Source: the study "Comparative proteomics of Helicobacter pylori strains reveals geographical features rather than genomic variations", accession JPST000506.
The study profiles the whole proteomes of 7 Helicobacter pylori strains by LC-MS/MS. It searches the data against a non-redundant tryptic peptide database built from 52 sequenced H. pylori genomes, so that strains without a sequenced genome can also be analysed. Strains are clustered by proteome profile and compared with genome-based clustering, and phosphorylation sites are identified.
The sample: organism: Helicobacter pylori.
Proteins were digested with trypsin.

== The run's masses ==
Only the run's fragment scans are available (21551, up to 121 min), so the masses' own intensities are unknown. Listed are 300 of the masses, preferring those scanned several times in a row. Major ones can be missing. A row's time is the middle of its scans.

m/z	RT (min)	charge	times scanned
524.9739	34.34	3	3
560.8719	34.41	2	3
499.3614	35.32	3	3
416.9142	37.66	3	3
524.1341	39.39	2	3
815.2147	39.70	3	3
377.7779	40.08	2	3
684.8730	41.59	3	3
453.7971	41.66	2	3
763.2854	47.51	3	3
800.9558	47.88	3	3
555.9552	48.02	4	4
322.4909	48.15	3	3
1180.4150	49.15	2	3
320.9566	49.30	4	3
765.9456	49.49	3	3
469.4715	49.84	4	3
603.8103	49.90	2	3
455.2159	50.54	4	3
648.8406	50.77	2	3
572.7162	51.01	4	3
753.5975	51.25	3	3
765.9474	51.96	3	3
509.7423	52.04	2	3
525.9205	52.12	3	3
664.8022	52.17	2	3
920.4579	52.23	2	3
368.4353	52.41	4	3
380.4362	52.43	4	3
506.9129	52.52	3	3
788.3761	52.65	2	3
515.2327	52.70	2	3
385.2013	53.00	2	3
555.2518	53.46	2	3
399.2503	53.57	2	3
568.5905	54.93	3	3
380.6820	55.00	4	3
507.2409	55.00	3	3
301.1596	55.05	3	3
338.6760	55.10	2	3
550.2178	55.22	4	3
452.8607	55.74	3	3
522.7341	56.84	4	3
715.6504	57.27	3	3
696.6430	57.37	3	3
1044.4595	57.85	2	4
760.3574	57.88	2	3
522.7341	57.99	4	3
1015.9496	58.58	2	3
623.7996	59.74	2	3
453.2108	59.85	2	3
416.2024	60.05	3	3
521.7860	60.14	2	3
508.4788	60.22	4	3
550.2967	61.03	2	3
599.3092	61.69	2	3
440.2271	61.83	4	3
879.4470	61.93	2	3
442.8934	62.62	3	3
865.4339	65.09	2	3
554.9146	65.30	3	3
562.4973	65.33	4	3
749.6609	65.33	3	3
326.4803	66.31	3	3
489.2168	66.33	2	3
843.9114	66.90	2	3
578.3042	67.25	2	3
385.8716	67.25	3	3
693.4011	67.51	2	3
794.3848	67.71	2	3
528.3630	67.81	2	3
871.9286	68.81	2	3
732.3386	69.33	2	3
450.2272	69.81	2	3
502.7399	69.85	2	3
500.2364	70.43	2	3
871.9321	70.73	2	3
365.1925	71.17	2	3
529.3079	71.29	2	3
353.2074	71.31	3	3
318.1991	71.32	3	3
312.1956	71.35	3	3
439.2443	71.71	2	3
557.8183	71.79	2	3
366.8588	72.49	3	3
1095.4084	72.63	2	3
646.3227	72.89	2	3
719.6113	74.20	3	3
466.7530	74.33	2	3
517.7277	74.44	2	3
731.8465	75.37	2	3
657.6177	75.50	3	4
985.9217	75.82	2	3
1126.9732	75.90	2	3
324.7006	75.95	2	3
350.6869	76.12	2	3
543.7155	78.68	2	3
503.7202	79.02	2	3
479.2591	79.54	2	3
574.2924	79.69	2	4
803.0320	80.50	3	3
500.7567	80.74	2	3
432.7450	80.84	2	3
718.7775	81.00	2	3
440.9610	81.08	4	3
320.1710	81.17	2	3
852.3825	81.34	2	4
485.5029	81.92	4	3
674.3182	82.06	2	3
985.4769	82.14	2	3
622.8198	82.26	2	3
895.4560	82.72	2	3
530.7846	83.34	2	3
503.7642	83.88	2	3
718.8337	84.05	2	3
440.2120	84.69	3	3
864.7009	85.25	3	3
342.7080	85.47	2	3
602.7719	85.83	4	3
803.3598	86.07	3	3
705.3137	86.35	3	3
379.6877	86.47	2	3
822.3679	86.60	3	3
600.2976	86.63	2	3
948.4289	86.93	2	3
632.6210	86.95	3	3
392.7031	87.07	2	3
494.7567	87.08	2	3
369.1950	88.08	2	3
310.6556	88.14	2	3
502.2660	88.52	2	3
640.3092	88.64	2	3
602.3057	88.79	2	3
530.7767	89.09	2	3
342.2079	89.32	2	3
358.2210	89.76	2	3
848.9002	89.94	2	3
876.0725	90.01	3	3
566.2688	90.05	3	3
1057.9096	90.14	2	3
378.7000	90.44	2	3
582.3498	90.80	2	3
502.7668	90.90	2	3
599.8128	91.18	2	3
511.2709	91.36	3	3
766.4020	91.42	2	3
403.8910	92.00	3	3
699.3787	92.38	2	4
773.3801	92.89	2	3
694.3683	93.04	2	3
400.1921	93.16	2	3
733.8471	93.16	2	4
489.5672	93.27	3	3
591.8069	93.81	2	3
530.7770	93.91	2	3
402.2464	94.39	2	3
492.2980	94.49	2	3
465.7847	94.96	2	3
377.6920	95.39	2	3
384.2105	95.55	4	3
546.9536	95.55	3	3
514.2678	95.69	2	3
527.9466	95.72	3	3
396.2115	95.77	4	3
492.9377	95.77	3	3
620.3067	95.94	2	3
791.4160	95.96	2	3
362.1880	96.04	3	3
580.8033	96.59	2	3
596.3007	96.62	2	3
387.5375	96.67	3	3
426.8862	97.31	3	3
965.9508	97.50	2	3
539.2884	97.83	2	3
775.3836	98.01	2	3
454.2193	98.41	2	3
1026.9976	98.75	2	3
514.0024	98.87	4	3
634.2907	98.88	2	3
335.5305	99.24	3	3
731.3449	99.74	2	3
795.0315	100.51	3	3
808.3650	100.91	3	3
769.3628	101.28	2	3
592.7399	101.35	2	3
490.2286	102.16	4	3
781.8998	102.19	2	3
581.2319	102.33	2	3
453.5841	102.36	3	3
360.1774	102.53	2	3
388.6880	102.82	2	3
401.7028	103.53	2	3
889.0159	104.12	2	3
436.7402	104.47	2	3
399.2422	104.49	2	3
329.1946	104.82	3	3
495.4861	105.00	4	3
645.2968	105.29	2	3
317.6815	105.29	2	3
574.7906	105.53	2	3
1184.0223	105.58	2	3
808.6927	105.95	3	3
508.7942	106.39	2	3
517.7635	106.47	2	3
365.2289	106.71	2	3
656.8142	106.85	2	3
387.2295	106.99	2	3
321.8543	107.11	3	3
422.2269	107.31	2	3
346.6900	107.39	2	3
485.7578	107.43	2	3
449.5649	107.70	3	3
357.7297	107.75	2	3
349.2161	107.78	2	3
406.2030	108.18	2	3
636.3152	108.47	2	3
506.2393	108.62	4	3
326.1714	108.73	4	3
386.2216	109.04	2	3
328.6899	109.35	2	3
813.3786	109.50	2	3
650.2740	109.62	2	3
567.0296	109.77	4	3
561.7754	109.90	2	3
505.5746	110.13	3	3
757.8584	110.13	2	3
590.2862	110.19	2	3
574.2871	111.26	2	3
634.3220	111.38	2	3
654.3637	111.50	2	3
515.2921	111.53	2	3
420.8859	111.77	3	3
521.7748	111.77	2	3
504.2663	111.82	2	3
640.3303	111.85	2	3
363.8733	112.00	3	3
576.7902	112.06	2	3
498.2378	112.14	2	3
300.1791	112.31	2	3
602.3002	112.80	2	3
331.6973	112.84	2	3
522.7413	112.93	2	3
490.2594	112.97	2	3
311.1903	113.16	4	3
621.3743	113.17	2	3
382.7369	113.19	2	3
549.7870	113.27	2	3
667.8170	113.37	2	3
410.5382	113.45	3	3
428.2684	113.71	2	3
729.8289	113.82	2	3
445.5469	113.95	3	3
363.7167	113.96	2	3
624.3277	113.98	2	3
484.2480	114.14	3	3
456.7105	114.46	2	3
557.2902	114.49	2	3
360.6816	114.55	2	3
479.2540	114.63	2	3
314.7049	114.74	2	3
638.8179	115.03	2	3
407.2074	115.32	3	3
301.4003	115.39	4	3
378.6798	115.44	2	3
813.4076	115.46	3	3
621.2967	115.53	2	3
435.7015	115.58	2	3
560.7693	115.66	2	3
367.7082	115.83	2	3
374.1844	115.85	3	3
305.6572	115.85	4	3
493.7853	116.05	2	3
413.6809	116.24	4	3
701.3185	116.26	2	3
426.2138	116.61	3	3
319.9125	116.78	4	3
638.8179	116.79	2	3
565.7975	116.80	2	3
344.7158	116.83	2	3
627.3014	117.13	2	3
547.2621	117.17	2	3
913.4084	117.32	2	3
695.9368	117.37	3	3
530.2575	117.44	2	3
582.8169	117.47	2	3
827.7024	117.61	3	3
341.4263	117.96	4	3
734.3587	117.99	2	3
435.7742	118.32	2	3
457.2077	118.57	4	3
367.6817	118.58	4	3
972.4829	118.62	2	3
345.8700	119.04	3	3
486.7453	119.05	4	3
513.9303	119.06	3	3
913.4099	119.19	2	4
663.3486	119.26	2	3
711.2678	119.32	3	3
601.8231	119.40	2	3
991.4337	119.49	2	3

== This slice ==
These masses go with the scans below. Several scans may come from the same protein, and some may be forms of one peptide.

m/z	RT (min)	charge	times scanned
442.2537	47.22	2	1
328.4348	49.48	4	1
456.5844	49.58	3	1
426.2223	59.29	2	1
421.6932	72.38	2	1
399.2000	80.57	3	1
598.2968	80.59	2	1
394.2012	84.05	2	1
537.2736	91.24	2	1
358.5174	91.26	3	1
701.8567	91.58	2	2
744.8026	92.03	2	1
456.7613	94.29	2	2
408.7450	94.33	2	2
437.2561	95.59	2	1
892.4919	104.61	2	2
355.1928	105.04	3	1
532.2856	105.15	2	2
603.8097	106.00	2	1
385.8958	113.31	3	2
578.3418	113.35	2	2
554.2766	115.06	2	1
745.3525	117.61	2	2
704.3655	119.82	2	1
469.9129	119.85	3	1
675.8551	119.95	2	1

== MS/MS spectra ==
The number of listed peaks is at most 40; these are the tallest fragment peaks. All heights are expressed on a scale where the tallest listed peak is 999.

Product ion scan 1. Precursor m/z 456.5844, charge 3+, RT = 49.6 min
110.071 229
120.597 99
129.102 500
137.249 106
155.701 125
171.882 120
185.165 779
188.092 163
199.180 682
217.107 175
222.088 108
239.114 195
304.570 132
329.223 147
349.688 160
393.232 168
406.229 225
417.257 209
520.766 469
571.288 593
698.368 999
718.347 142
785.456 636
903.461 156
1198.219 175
Fragment assignments: y3 +NRK = 417.257; y6 +GED = 718.347; y7 +K(+57.02) = 903.461; y8++ +H = 520.766; y9++ +T = 571.288; y1-H2O = 129.102; a2 = 199.180; imm(H) = 110.071
Proposed sequence: IITHK(+57.02)GEDNRK (uncertain); or IITHKGE(+57.02)DNRK (outside chance)
The site of the modification is ambiguous.
From: NADH-quinone oxidoreductase subunit I (nuoI, Q9ZJV9), if the peptide is right

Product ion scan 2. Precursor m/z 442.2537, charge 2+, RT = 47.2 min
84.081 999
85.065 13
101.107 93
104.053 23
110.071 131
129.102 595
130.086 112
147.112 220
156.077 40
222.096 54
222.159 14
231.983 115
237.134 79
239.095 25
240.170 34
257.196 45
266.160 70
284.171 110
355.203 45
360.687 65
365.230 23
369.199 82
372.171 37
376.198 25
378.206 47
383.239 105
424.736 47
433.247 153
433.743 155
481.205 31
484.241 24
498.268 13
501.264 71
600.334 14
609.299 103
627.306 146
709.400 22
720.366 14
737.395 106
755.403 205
Fragment assignments: y1 +K = 147.112; y2 +H = 284.171; y3 +V = 383.239; y4 +D = 498.268; y5 +E = 627.306; y6 +K = 755.403; y6++ = 378.206; b2 +KK = 257.196; b4 +ED = 501.264; b5 +V = 600.334; b6 +H = 737.395; b6++ = 369.199; y1-H2O = 129.102; y1-NH3 = 130.086; y2-H2O = 266.160; y3-H2O = 365.230; y5-H2O = 609.299; b2-NH3 = 240.170; b4-NH3 = 484.241; b6-NH3 = 720.366; b6-NH3++ = 360.687; a1 = 101.107; a6 = 709.400; p-H2O++ = 433.247; p-NH3++ = 433.743; int(VH) = 237.134; int(EDVH) = 481.205; imm(K-NH3) = 84.081; imm(H) = 110.071
Proposed sequence: KKEDVHK (secure)
From: Small ribosomal subunit protein uS7 (rpsG, P66609)

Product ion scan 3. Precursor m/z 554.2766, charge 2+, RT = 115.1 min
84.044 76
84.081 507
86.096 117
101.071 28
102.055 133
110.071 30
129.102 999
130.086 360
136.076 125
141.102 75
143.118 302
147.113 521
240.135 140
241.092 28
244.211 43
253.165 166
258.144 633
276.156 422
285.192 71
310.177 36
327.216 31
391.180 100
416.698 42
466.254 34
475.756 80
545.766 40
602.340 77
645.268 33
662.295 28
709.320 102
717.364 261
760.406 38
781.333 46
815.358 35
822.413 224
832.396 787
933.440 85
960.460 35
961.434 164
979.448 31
Fragment assignments: y1 +K = 147.113; y2 +E = 276.156; y3 +D = 391.180; y6 +FQD = 781.333; b2 +(+57.02)-IR = 327.216; b4 +FQ = 602.340; b5 +D = 717.364; b6 +D = 832.396; b6++ = 416.698; b7 +E = 961.434; y1-H2O = 129.102; y1-NH3 = 130.086; y2-H2O = 258.144; b6-NH3 = 815.358; a1 = 143.118; a7 = 933.440; p-NH3++ = 545.766; imm(E-H2O) = 84.044; imm(K-NH3) = 84.081; imm(L/I) = 86.096; imm(Q) = 101.071; imm(E) = 102.055
Proposed sequence: (+57.02)-IRFQDDEK (favoured)
From: Signal recognition particle protein (ffh, P56005), if the peptide is right

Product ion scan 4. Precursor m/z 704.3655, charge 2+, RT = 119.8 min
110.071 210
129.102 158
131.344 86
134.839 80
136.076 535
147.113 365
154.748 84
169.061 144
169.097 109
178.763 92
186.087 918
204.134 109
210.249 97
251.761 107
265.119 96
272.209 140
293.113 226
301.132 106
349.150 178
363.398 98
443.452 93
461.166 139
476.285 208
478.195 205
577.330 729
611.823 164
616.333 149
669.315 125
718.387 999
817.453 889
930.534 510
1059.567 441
Fragment assignments: y1 +K = 147.113; y4 +GSK(+57.02) = 476.285; y6 +NQ = 718.387; y7 +V = 817.453; y8 +L = 930.534; y9 +E = 1059.567; y10++ +Y = 611.823; b2 +AN = 186.087; b3 +Y = 349.150; b4 +E = 478.195; y1-H2O = 129.102; b2-NH3 = 169.061; b4-NH3 = 461.166; int(YE-CO) = 265.119; int(YE) = 293.113; imm(Y) = 136.076
Proposed sequence: ANYELVNQGSK(+57.02)K (favoured)
From: DUF4006 family protein (BB451_02590, A0AB73HK52), if the peptide is right

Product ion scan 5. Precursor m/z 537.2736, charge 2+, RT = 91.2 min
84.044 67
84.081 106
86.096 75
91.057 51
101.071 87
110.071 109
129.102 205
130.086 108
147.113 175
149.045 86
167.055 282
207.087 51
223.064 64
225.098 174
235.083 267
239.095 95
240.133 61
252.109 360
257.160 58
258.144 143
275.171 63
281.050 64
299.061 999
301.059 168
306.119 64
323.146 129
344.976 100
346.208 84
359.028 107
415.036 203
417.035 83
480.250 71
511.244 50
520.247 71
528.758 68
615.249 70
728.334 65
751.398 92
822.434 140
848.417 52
Fragment assignments: y1 +K = 147.113; y2 +Q = 275.171; y3 +A = 346.208; y6 +YEI = 751.398; y7 +A = 822.434; y8++ +H = 480.250; b2 +NH = 252.109; b3 +A = 323.146; b5 +YE = 615.249; b6 +I = 728.334; y1-H2O = 129.102; y1-NH3 = 130.086; y2-H2O = 257.160; y2-NH3 = 258.144; b2-NH3 = 235.083; b3-NH3 = 306.119; p-NH3++ = 528.758; imm(E-H2O) = 84.044; imm(K-NH3) = 84.081; imm(L/I) = 86.096; imm(Q) = 101.071; imm(H) = 110.071
Proposed sequence: NHAYEIAQK (secure)
From: Phosphoribosylamine--glycine ligase (purD, Q9ZK07)

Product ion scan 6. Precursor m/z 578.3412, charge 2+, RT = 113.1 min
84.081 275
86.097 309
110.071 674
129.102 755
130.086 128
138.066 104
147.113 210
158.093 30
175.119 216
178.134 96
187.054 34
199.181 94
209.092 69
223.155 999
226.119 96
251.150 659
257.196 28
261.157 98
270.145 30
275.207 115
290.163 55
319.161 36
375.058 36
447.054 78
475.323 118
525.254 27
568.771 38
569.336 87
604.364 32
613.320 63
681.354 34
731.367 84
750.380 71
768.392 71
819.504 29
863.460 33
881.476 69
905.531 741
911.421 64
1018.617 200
Fragment assignments: y1 +K = 147.113; y2 +K = 275.207; y4 +SL = 475.323; y5 +E = 604.364; y8 +STI = 905.531; y9 +I = 1018.617; b2 +HI = 251.150; b6 = 681.354; b7 +S = 768.392; b8 +L = 881.476; y1-H2O = 129.102; y1-NH3 = 130.086; y2-H2O = 257.196; b7-H2O = 750.380; b8-H2O = 863.460; a2 = 223.155; p-H2O++ = 569.336; imm(K-NH3) = 84.081; imm(L/I) = 86.097; imm(H) = 110.071
Proposed sequence: HISTIESLKK (secure)
From: Sodium:calcium antiporter (BB406_05455, A0AAE5NY92)

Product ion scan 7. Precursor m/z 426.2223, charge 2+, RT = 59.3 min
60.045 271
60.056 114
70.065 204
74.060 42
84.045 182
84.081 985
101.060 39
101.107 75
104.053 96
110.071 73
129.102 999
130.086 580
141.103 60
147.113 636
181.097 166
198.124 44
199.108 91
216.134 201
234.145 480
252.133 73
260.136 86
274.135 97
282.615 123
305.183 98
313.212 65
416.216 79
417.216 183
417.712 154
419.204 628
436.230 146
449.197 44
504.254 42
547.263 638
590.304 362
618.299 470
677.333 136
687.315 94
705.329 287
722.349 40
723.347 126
Fragment assignments: y1 +K = 147.113; y2 +S = 234.145; y3 +A = 305.183; b3 +RFD = 419.204; b4 +Q = 547.263; b4++ = 274.135; b5 +A = 618.299; b6 +S = 705.329; y1-H2O = 129.102; y1-NH3 = 130.086; y2-H2O = 216.134; y4-NH3 = 416.216; b6-H2O = 687.315; a5 = 590.304; a6 = 677.333; p-H2O++ = 417.216; p-NH3++ = 417.712; imm(S) = 60.045; imm(Q-NH3) = 84.045; imm(K-NH3) = 84.081; imm(K) = 101.107
Proposed sequence: RFDQASK (probable)
From: Signal recognition particle protein (ffh, P56005)

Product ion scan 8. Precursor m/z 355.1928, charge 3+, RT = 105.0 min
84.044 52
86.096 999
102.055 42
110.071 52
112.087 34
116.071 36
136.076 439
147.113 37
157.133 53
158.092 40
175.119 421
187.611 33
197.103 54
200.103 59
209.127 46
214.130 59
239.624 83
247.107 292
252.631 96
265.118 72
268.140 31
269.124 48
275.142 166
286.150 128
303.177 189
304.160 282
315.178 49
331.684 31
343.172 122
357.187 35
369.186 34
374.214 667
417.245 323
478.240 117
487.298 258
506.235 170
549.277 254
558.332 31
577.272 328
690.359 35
Fragment assignments: y1 +R = 175.119; y2 +Q = 303.177; y3 +A = 374.214; y3++ = 187.611; y4 +L = 487.298; y5 +A = 558.332; b2 +GR = 214.130; b3 +E = 343.172; b4 +Y = 506.235; b5 +A = 577.272; b6 +L = 690.359; y1-NH3 = 158.092; y2-NH3 = 286.150; y3-NH3 = 357.187; b2-NH3 = 197.103; a3 = 315.178; a4 = 478.240; a5 = 549.277; int(AQ) = 200.103; imm(E-H2O) = 84.044; imm(L/I) = 86.096; imm(E) = 102.055; imm(R-NH3) = 112.087; imm(Y) = 136.076
Proposed sequence: GREYALAQR (secure)
From: Phosphoribosylamine--glycine ligase (purD, Q9ZK07)

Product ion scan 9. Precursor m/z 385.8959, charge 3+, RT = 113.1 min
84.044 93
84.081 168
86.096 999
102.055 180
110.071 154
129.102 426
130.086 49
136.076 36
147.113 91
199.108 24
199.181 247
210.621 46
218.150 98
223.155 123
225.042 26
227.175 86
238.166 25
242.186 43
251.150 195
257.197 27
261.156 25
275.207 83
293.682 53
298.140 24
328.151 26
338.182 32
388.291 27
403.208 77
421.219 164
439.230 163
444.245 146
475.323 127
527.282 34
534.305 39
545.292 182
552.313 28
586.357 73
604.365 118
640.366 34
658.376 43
The same neutral mass as scan 6, in a different charge state and at about the same time. The peaks in common include scan 6's b2, y1, y2, y4 and y5.
Fragment assignments: y1 +K = 147.113; y2 +K = 275.207; y3 +L = 388.291; y4 +S = 475.323; y4++ = 238.166; y5 +E = 604.365; b2 +HI = 251.150; b3 +S = 338.182; b4 +T = 439.230; b5 +I = 552.313; y1-H2O = 129.102; y1-NH3 = 130.086; y2-H2O = 257.197; y5-H2O = 586.357; y5-H2O++ = 293.682; b4-H2O = 421.219; b5-H2O = 534.305; a2 = 223.155; int(LK) = 242.186; imm(E-H2O) = 84.044; imm(K-NH3) = 84.081; imm(L/I) = 86.096; imm(E) = 102.055; imm(H) = 110.071
Proposed sequence: HISTIESLKK (secure)
From: Sodium:calcium antiporter (BB406_05455, A0AAE5NY92)

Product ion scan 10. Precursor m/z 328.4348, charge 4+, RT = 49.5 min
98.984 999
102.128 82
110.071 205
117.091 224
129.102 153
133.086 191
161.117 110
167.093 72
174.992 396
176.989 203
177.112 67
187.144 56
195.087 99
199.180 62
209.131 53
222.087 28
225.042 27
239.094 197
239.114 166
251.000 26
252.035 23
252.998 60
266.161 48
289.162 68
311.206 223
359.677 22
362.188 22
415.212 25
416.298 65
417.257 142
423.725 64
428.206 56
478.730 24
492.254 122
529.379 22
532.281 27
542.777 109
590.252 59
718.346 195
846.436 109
Fragment assignments: y3 +NRK = 417.257; y3++ = 209.131; y4 +D = 532.281; y6 +GE = 718.346; y6++ = 359.677; y7 +K = 846.436; y7++ = 423.725; y8++ +H = 492.254; y9++ +T = 542.777; y9+++ = 362.188; y1-H2O = 129.102; y7-NH3++ = 415.212; a2 = 199.180; imm(H) = 110.071
Proposed sequence: IITHKGEDNRK (secure)
From: NADH-quinone oxidoreductase subunit I (nuoI, Q9ZJV9)

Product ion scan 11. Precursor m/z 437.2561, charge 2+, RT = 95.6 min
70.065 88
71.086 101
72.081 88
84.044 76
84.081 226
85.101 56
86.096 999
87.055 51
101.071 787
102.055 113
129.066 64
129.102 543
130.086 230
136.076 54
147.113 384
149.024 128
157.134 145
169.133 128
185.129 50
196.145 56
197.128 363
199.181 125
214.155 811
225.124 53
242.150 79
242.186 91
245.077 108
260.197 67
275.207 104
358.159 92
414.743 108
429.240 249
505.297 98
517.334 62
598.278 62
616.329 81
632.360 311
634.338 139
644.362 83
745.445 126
Fragment assignments: y1 +K = 147.113; y2 +K = 275.207; y4 +EL = 517.334; y5 +D = 632.360; y6 +L = 745.445; b1 +(+57.02)-A = 129.066; b2 +L = 242.150; y1-H2O = 129.102; y1-NH3 = 130.086; a1 = 101.071; a2 = 214.155; int(LK) = 242.186; int(DE) = 245.077; int(LDE) = 358.159; imm(E-H2O) = 84.044; imm(K-NH3) = 84.081; imm(L/I) = 86.096; imm(E) = 102.055
Proposed sequence: (+57.02)-ALDELKK (uncertain); or QLLEDKK (outside chance); or (+57.02)-AIDELKK (outside chance)
From: Signal recognition particle protein (ffh, P56005) (or a close relative), if the peptide is right

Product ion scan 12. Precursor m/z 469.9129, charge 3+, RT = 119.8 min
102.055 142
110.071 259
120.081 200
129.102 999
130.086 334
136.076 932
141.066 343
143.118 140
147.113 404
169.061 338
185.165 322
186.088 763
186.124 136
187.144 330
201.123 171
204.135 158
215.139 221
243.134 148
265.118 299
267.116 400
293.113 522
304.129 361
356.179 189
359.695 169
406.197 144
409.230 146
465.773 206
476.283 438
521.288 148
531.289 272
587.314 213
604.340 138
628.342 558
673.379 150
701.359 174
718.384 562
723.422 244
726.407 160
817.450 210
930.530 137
Fragment assignments: y1 +K = 147.113; y4 +GSK(+57.02) = 476.283; y5 +Q = 604.340; y6 +N = 718.384; y6++ = 359.695; y7 +V = 817.450; y7++ = 409.230; y8 +L = 930.530; y8++ = 465.773; b2 +AN = 186.088; y1-H2O = 129.102; y1-NH3 = 130.086; y5-NH3 = 587.314; y6-NH3 = 701.359; y9-H2O++ = 521.288; b2-NH3 = 169.061; int(EL-CO) = 215.139; int(EL) = 243.134; int(YE-CO) = 265.118; int(YE) = 293.113; int(YEL) = 406.197; imm(E) = 102.055; imm(Y) = 136.076
Proposed sequence: ANYELVNQGSK(+57.02)K (favoured)
From: DUF4006 family protein (BB451_02590, A0AB73HK52), if the peptide is right

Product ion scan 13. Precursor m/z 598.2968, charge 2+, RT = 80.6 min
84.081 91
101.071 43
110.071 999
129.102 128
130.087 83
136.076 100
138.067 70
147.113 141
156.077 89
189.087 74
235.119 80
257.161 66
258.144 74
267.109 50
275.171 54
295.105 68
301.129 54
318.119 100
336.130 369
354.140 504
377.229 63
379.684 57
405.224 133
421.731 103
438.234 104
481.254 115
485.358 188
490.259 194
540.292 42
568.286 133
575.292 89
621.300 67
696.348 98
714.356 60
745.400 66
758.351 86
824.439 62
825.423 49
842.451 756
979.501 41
Fragment assignments: y1 +K = 147.113; y2 +Q = 275.171; y3 +Y = 438.234; y4 +H = 575.292; y6 +GI = 745.400; y7 +P = 842.451; y7++ = 421.731; y8 +H = 979.501; y8++ = 490.259; b3 +SEH = 354.140; b6 +PGI = 621.300; b7 +H = 758.351; b7++ = 379.684; y1-H2O = 129.102; y1-NH3 = 130.087; y2-H2O = 257.161; y2-NH3 = 258.144; y7-NH3 = 825.423; b3-H2O = 336.130; a2 = 189.087; int(HP) = 235.119; int(EH) = 267.109; int(HY) = 301.129; int(HPGI) = 405.224; int(PGIHY) = 568.286; int(PGIHYQ) = 696.348; imm(K-NH3) = 84.081; imm(Q) = 101.071; imm(H) = 110.071; imm(Y) = 136.076
Proposed sequence: SEHPGIHYQK (secure)
From: a variant or close relative of Signal peptidase I (lepB, A0A7K1P0H8)

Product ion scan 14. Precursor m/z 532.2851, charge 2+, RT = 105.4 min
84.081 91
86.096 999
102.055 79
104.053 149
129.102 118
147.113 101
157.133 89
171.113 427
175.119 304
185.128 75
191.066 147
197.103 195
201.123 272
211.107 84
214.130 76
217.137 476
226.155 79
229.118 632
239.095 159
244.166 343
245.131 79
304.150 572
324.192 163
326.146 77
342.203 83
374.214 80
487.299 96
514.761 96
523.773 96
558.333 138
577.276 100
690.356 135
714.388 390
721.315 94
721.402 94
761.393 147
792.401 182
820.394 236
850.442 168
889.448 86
Same neutral mass as scan 8, in a different charge state and at about the same time. The peaks in common include scan 8's b2, b5, b6, y1, y3, y4 and y5.
Fragment assignments: y1 +R = 175.119; y3 +AQ = 374.214; y4 +L = 487.299; y5 +A = 558.333; y6 +Y = 721.402; y7 +E = 850.442; b2 +GR = 214.130; b5 +EYA = 577.276; b6 +L = 690.356; b7 +A = 761.393; b8 +Q = 889.448; b2-NH3 = 197.103; b3-NH3 = 326.146; p-NH3++ = 523.773; imm(L/I) = 86.096; imm(E) = 102.055
Proposed sequence: GREYALAQR (secure)
From: Phosphoribosylamine--glycine ligase (purD, Q9ZK07)

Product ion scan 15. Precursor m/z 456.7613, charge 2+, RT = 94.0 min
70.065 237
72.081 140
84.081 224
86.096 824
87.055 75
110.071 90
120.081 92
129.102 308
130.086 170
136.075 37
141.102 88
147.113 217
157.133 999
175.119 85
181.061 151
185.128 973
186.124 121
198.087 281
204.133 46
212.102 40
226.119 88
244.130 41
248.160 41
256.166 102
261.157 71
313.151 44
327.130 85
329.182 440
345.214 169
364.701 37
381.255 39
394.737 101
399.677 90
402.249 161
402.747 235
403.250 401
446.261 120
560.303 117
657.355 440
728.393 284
Fragment assignments: y1 +K = 147.113; y2 +T = 248.160; y3 +P = 345.214; y4 +T = 446.261; y5 +N = 560.303; y6 +P = 657.355; y6++ = 329.182; y7 +A = 728.393; y7++ = 364.701; b2 +AL = 185.128; b3 +A = 256.166; y1-H2O = 129.102; y1-NH3 = 130.086; a2 = 157.133; int(PN) = 212.102; int(PNT) = 313.151; imm(P) = 70.065; imm(K-NH3) = 84.081; imm(L/I) = 86.096; imm(N) = 87.055
Proposed sequence: ALAPNTPTK (secure)
From: UDP-N-acetylglucosamine 4,6-dehydratase (inverting) (pseB, O25511)

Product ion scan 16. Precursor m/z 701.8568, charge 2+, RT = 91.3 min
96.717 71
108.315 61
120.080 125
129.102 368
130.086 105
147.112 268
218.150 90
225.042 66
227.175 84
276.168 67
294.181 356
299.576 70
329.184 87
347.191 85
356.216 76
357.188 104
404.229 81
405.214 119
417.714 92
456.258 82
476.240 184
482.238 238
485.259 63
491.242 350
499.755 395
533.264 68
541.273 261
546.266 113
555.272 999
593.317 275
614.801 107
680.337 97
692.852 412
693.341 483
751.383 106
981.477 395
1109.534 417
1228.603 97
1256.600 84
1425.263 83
Fragment assignments: y1 +K = 147.112; y2 +F = 294.181; b3 +RAE = 357.188; b4 +V = 456.258; b5 +H = 593.317; b7 +SA = 751.383; b9 +TE = 981.477; b9++ = 491.242; b10 +Q = 1109.534; b10++ = 555.272; b11 +F = 1256.600; y1-H2O = 129.102; y1-NH3 = 130.086; y3-H2O = 404.229; y3-NH3 = 405.214; y11-H2O = 1228.603; y11-H2O++ = 614.801; b8-H2O++ = 417.714; b9-H2O++ = 482.238; b10-H2O++ = 546.266; p-H2O++ = 692.852; p-NH3++ = 693.341; imm(F) = 120.080
Proposed sequence: RAEVHSATEQFK (secure)
From: NADH-quinone oxidoreductase subunit I (nuoI, Q9ZJV9)

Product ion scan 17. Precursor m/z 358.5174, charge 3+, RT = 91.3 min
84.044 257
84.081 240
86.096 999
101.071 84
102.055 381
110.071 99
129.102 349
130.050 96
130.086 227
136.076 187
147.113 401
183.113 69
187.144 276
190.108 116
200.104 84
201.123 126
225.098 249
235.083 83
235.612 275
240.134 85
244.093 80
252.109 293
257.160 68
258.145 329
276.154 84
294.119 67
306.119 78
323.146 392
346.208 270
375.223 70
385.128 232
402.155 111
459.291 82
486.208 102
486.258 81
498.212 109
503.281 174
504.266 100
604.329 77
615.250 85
Same neutral mass as scan 5, in a different charge state and at about the same time. The peaks in common include scan 5's b2, b3, b5, y1 and y3.
Fragment assignments: y1 +K = 147.113; y3 +AQ = 346.208; y4 +I = 459.291; b2 +NH = 252.109; b3 +A = 323.146; b4 +Y = 486.208; b5 +E = 615.250; y1-H2O = 129.102; y1-NH3 = 130.086; y2-H2O = 257.160; y2-NH3 = 258.145; b2-NH3 = 235.083; b3-NH3 = 306.119; int(AQ) = 200.104; imm(E-H2O) = 84.044; imm(K-NH3) = 84.081; imm(L/I) = 86.096; imm(Q) = 101.071; imm(E) = 102.055; imm(H) = 110.071; imm(Y) = 136.076
Proposed sequence: NHAYEIAQK (secure)
From: Phosphoribosylamine--glycine ligase (purD, Q9ZK07)

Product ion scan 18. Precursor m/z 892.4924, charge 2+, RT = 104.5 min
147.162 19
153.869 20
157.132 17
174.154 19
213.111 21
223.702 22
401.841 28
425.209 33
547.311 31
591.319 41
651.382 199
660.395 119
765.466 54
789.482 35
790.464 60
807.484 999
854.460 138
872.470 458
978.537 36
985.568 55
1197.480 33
Fragment assignments: no ion series assigned
Proposed sequence: no confident match

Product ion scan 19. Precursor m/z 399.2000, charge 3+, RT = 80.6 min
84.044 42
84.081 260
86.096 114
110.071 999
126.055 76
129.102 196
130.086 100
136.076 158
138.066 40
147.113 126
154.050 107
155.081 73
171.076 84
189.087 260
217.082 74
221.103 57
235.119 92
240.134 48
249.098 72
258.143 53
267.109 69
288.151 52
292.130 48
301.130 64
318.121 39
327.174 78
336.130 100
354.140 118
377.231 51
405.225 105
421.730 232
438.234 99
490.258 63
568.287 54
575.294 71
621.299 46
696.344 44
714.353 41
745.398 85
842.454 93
The same neutral mass as scan 13, at another charge and at about the same time. Shared peaks include scan 13's b6, y1, y3, y4, y6, y7, y7++ and y8++.
Fragment assignments: y1 +K = 147.113; y3 +YQ = 438.234; y4 +H = 575.294; y4++ = 288.151; y6 +GI = 745.398; y7 +P = 842.454; y7++ = 421.730; y8++ +H = 490.258; y8+++ = 327.174; b2 +SE = 217.082; b3 +H = 354.140; b6 +PGI = 621.299; y1-H2O = 129.102; y1-NH3 = 130.086; y2-NH3 = 258.143; b3-H2O = 336.130; a2 = 189.087; int(PG) = 155.081; int(HP) = 235.119; int(EH-H2O) = 249.098; int(EH) = 267.109; int(YQ) = 292.130; int(HY) = 301.130; int(HPGI) = 405.225; int(PGIHY) = 568.287; int(PGIHYQ) = 696.344; imm(E-H2O) = 84.044; imm(K-NH3) = 84.081; imm(L/I) = 86.096; imm(H) = 110.071; imm(Y) = 136.076
Proposed sequence: SEHPGIHYQK (secure)
From: a variant or close relative of Signal peptidase I (lepB, A0A7K1P0H8)

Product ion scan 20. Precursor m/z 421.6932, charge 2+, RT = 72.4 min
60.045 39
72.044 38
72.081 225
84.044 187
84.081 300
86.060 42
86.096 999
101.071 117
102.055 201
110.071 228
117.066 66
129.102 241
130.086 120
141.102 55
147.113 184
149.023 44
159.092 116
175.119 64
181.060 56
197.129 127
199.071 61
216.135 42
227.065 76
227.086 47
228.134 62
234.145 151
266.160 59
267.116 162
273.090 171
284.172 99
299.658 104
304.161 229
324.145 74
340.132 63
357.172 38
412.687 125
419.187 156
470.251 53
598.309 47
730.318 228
Fragment assignments: y1 +K = 147.113; y2 +H = 284.172; y3 +W = 470.251; y5 +GA = 598.309; y5++ = 299.658; y6++ +D = 357.172; y1-H2O = 129.102; y1-NH3 = 130.086; y2-H2O = 266.160; b2-H2O = 227.065; a1 = 102.055; p-H2O++ = 412.687; imm(E-H2O) = 84.044; imm(K-NH3) = 84.081; imm(H) = 110.071; imm(W) = 159.092
Proposed sequence: EDGAWHK (probable)
From: DUF4065 domain-containing protein (EGM89_04115, A0AB74KS72)

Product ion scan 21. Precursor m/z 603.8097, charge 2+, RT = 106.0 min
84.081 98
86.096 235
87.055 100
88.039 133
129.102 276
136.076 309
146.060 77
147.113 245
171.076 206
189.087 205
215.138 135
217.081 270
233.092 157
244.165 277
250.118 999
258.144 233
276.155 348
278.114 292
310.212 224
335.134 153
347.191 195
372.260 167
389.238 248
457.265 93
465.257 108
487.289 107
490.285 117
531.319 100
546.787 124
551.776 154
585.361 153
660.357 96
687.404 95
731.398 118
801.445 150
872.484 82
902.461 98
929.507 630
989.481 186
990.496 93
Fragment assignments: y1 +K = 147.113; y2 +P = 244.165; y3 +K = 372.260; y4 +D = 487.289; y6 +SI = 687.404; y7 +N = 801.445; y8 +A = 872.484; y9 +G = 929.507; y9++ = 465.257; y10++ +Y = 546.787; b2 +NY = 278.114; b3 +G = 335.134; y1-H2O = 129.102; a1 = 87.055; a2 = 250.118; imm(K-NH3) = 84.081; imm(L/I) = 86.096; imm(D) = 88.039; imm(Y) = 136.076
Proposed sequence: NYGANSIDKPK (secure)
From: DUF4065 domain-containing protein (EGM89_04115, A0AB74KS72)

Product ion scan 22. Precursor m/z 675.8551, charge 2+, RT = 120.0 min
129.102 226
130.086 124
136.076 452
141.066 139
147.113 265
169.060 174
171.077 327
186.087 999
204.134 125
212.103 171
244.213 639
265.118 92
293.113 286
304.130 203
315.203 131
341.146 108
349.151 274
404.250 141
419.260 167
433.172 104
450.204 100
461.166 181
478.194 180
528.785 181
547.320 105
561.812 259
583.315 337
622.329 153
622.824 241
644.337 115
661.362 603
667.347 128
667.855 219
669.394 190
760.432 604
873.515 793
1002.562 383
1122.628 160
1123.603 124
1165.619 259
Fragment assignments: y1 +K = 147.113; y4 +GSK = 419.260; y5 +Q = 547.320; y6 +N = 661.362; y7 +V = 760.432; y8 +L = 873.515; y9 +E = 1002.562; y10 +Y = 1165.619; y10++ = 583.315; b2 +AN = 186.087; b3 +Y = 349.151; b4 +E = 478.194; y1-H2O = 129.102; y1-NH3 = 130.086; y6-NH3 = 644.337; b2-NH3 = 169.060; b4-NH3 = 461.166; p-NH3++ = 667.347; int(YE-CO) = 265.118; int(YE) = 293.113; imm(Y) = 136.076
Proposed sequence: ANYELVNQGSKK (secure)
From: DUF4006 family protein (BB451_02590, A0AB73HK52)

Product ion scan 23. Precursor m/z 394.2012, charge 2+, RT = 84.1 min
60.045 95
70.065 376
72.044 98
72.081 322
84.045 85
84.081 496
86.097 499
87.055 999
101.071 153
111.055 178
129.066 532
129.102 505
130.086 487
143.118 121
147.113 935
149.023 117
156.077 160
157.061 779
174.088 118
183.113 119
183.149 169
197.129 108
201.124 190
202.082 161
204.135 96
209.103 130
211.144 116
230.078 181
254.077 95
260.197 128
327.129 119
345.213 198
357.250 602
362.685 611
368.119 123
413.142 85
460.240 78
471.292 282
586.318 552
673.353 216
Fragment assignments: y1 +K = 147.113; y2 +L = 260.197; y3 +P = 357.250; y4 +N = 471.292; y5 +D = 586.318; y6 +S = 673.353; b2 +(+57.02)-GS = 202.082; y1-H2O = 129.102; y1-NH3 = 130.086; b4-H2O = 413.142; a1 = 87.055; a2 = 174.088; int(PL-CO) = 183.149; int(PL) = 211.144; int(DN) = 230.078; int(DNP) = 327.129; imm(S) = 60.045; imm(P) = 70.065; imm(K-NH3) = 84.081; imm(L/I) = 86.097
Proposed sequence: (+57.02)-GSDNPLK (favoured)
From: Large ribosomal subunit protein uL11 (rplK, P66052), if the peptide is right

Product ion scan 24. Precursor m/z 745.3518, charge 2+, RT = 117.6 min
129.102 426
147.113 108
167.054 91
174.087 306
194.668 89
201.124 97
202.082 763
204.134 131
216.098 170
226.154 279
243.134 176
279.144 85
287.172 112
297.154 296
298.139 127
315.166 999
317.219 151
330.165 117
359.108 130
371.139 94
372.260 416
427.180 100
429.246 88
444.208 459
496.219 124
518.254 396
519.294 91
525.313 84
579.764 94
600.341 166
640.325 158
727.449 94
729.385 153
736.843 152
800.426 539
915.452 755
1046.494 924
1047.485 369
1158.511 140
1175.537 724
Fragment assignments: y1 +K = 147.113; y3 +PK = 372.260; y5 +NN = 600.341; y6 +E = 729.385; y7 +A = 800.426; y8 +D = 915.452; y9 +M = 1046.494; y10 +E = 1175.537; b2 +NS = 202.082; b3 +L = 315.166; b4 +E = 444.208; y1-H2O = 129.102; y10-NH3 = 1158.511; b3-H2O = 297.154; b3-NH3 = 298.139; b4-NH3 = 427.180; a2 = 174.087; a3 = 287.172; p-NH3++ = 736.843; int(SL) = 201.124; int(PK) = 226.154; int(LE) = 243.134; int(SLE) = 330.165
Proposed sequence: NSLEMDAENNPKK (secure)
From: Signal peptidase I (lepB, A0A7K1P0H8)

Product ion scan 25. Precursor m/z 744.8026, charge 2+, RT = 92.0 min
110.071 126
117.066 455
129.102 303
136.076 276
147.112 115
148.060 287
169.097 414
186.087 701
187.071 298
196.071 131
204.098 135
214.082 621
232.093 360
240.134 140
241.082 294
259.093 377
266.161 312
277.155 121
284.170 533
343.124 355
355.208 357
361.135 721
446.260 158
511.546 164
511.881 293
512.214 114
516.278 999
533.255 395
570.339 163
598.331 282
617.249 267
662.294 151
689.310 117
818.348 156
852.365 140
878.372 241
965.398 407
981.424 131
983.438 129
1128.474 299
Fragment assignments: y1 +E = 148.060; y4 +KQE = 533.255; y5 +E = 662.294; y7 +SE = 878.372; y8 +S = 965.398; y9 +Y = 1128.474; b2 +(+57.02)-SS = 232.093; b3 +E = 361.135; y2-H2O = 259.093; b2-H2O = 214.082; b3-H2O = 343.124; a1 = 117.066; a2 = 204.098; imm(Y) = 136.076
Proposed sequence: (+57.02)-SSEYSSEEKQEE (favoured)
From: Acyl-[acyl-carrier-protein]--UDP-N-acetylglucosamine O-acyltransferase (lpxA, O25927), if the peptide is right

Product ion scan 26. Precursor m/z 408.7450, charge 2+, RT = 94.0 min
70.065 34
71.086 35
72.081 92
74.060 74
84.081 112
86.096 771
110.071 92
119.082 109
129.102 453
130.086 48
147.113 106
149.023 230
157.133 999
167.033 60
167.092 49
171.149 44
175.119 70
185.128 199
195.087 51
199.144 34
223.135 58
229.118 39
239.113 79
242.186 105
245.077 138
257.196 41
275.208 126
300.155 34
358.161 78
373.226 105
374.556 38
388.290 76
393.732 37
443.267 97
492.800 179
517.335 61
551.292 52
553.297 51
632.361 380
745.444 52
Fragment assignments: y1 +K = 147.113; y2 +K = 275.208; y3 +L = 388.290; y4 +E = 517.335; y5 +D = 632.361; y6 +L = 745.444; y6++ = 373.226; b2 +AL = 185.128; b3 +D = 300.155; y1-H2O = 129.102; y1-NH3 = 130.086; y2-H2O = 257.196; a2 = 157.133; int(LD) = 229.118; int(LK) = 242.186; int(DE) = 245.077; int(LDE) = 358.161; imm(K-NH3) = 84.081; imm(L/I) = 86.096
Proposed sequence: ALDELKK (probable); or AIDELKK (outside chance)
These differ only by I and L, which have the same mass.
From: Signal recognition particle protein (ffh, P56005) (or a close relative)

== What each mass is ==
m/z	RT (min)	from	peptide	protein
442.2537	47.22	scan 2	KKEDVHK	rpsG
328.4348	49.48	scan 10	IITHKGEDNRK	nuoI
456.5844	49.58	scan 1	IITHK(+57.02)GEDNRK (uncertain)	nuoI, if the peptide is right
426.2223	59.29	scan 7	RFDQASK	ffh
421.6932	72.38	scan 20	EDGAWHK	DUF4065 domain-containing protein (A0AB74KS72)
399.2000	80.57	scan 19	SEHPGIHYQK	a variant or close relative of lepB
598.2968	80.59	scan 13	SEHPGIHYQK	a variant or close relative of lepB
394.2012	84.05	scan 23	(+57.02)-GSDNPLK (uncertain)	rplK, if the peptide is right
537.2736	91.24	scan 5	NHAYEIAQK	purD
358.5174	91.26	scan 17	NHAYEIAQK	purD
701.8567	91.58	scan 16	RAEVHSATEQFK	nuoI
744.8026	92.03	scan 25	(+57.02)-SSEYSSEEKQEE (uncertain)	lpxA, if the peptide is right
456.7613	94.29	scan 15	ALAPNTPTK	pseB
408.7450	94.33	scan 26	ALDELKK	ffh (or a close relative)
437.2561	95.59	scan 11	(+57.02)-ALDELKK (only a guess)	ffh (or a close relative), if the peptide is right
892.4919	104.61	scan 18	unknown	-
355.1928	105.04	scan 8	GREYALAQR	purD
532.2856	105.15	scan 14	GREYALAQR	purD
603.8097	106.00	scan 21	NYGANSIDKPK	DUF4065 domain-containing protein (A0AB74KS72)
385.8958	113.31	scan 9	HISTIESLKK	Sodium:calcium antiporter (A0AAE5NY92)
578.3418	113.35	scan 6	HISTIESLKK	Sodium:calcium antiporter (A0AAE5NY92)
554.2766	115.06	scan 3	(+57.02)-IRFQDDEK (uncertain)	ffh, if the peptide is right
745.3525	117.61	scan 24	NSLEMDAENNPKK	lepB
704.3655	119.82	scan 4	ANYELVNQGSK(+57.02)K (uncertain)	DUF4006 family protein (A0AB73HK52), if the peptide is right
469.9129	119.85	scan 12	ANYELVNQGSK(+57.02)K (uncertain)	DUF4006 family protein (A0AB73HK52), if the peptide is right
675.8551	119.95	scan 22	ANYELVNQGSKK	DUF4006 family protein (A0AB73HK52)

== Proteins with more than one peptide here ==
- Scans 5, 8, 14 and 17: 2 peptides of Phosphoribosylamine--glycine ligase (purD, Q9ZK07). These scans cover residues 16-24 and 393-401 of its 424 residues.
- Scans 7 and 26: 2 peptides of Signal recognition particle protein (ffh, P56005). These scans cover residues 28-34 and 412-418 of its 448 residues. 1 of the peptides could also come from a close relative. Scans 3 and 11 may belong here too.
- Scans 10 and 16: 2 peptides of NADH-quinone oxidoreductase subunit I (nuoI, Q9ZJV9). These scans cover residues 12-23 and 99-109 of its 220 residues. Scan 1 may belong here too.
- Scans 13, 19 and 24: 2 peptides of Signal peptidase I (lepB, A0A7K1P0H8) or of its close relatives.
- Scans 20 and 21: 2 peptides of DUF4065 domain-containing protein (EGM89_04115, A0AB74KS72). These scans cover residues 66-76 and 114-120 of its 145 residues.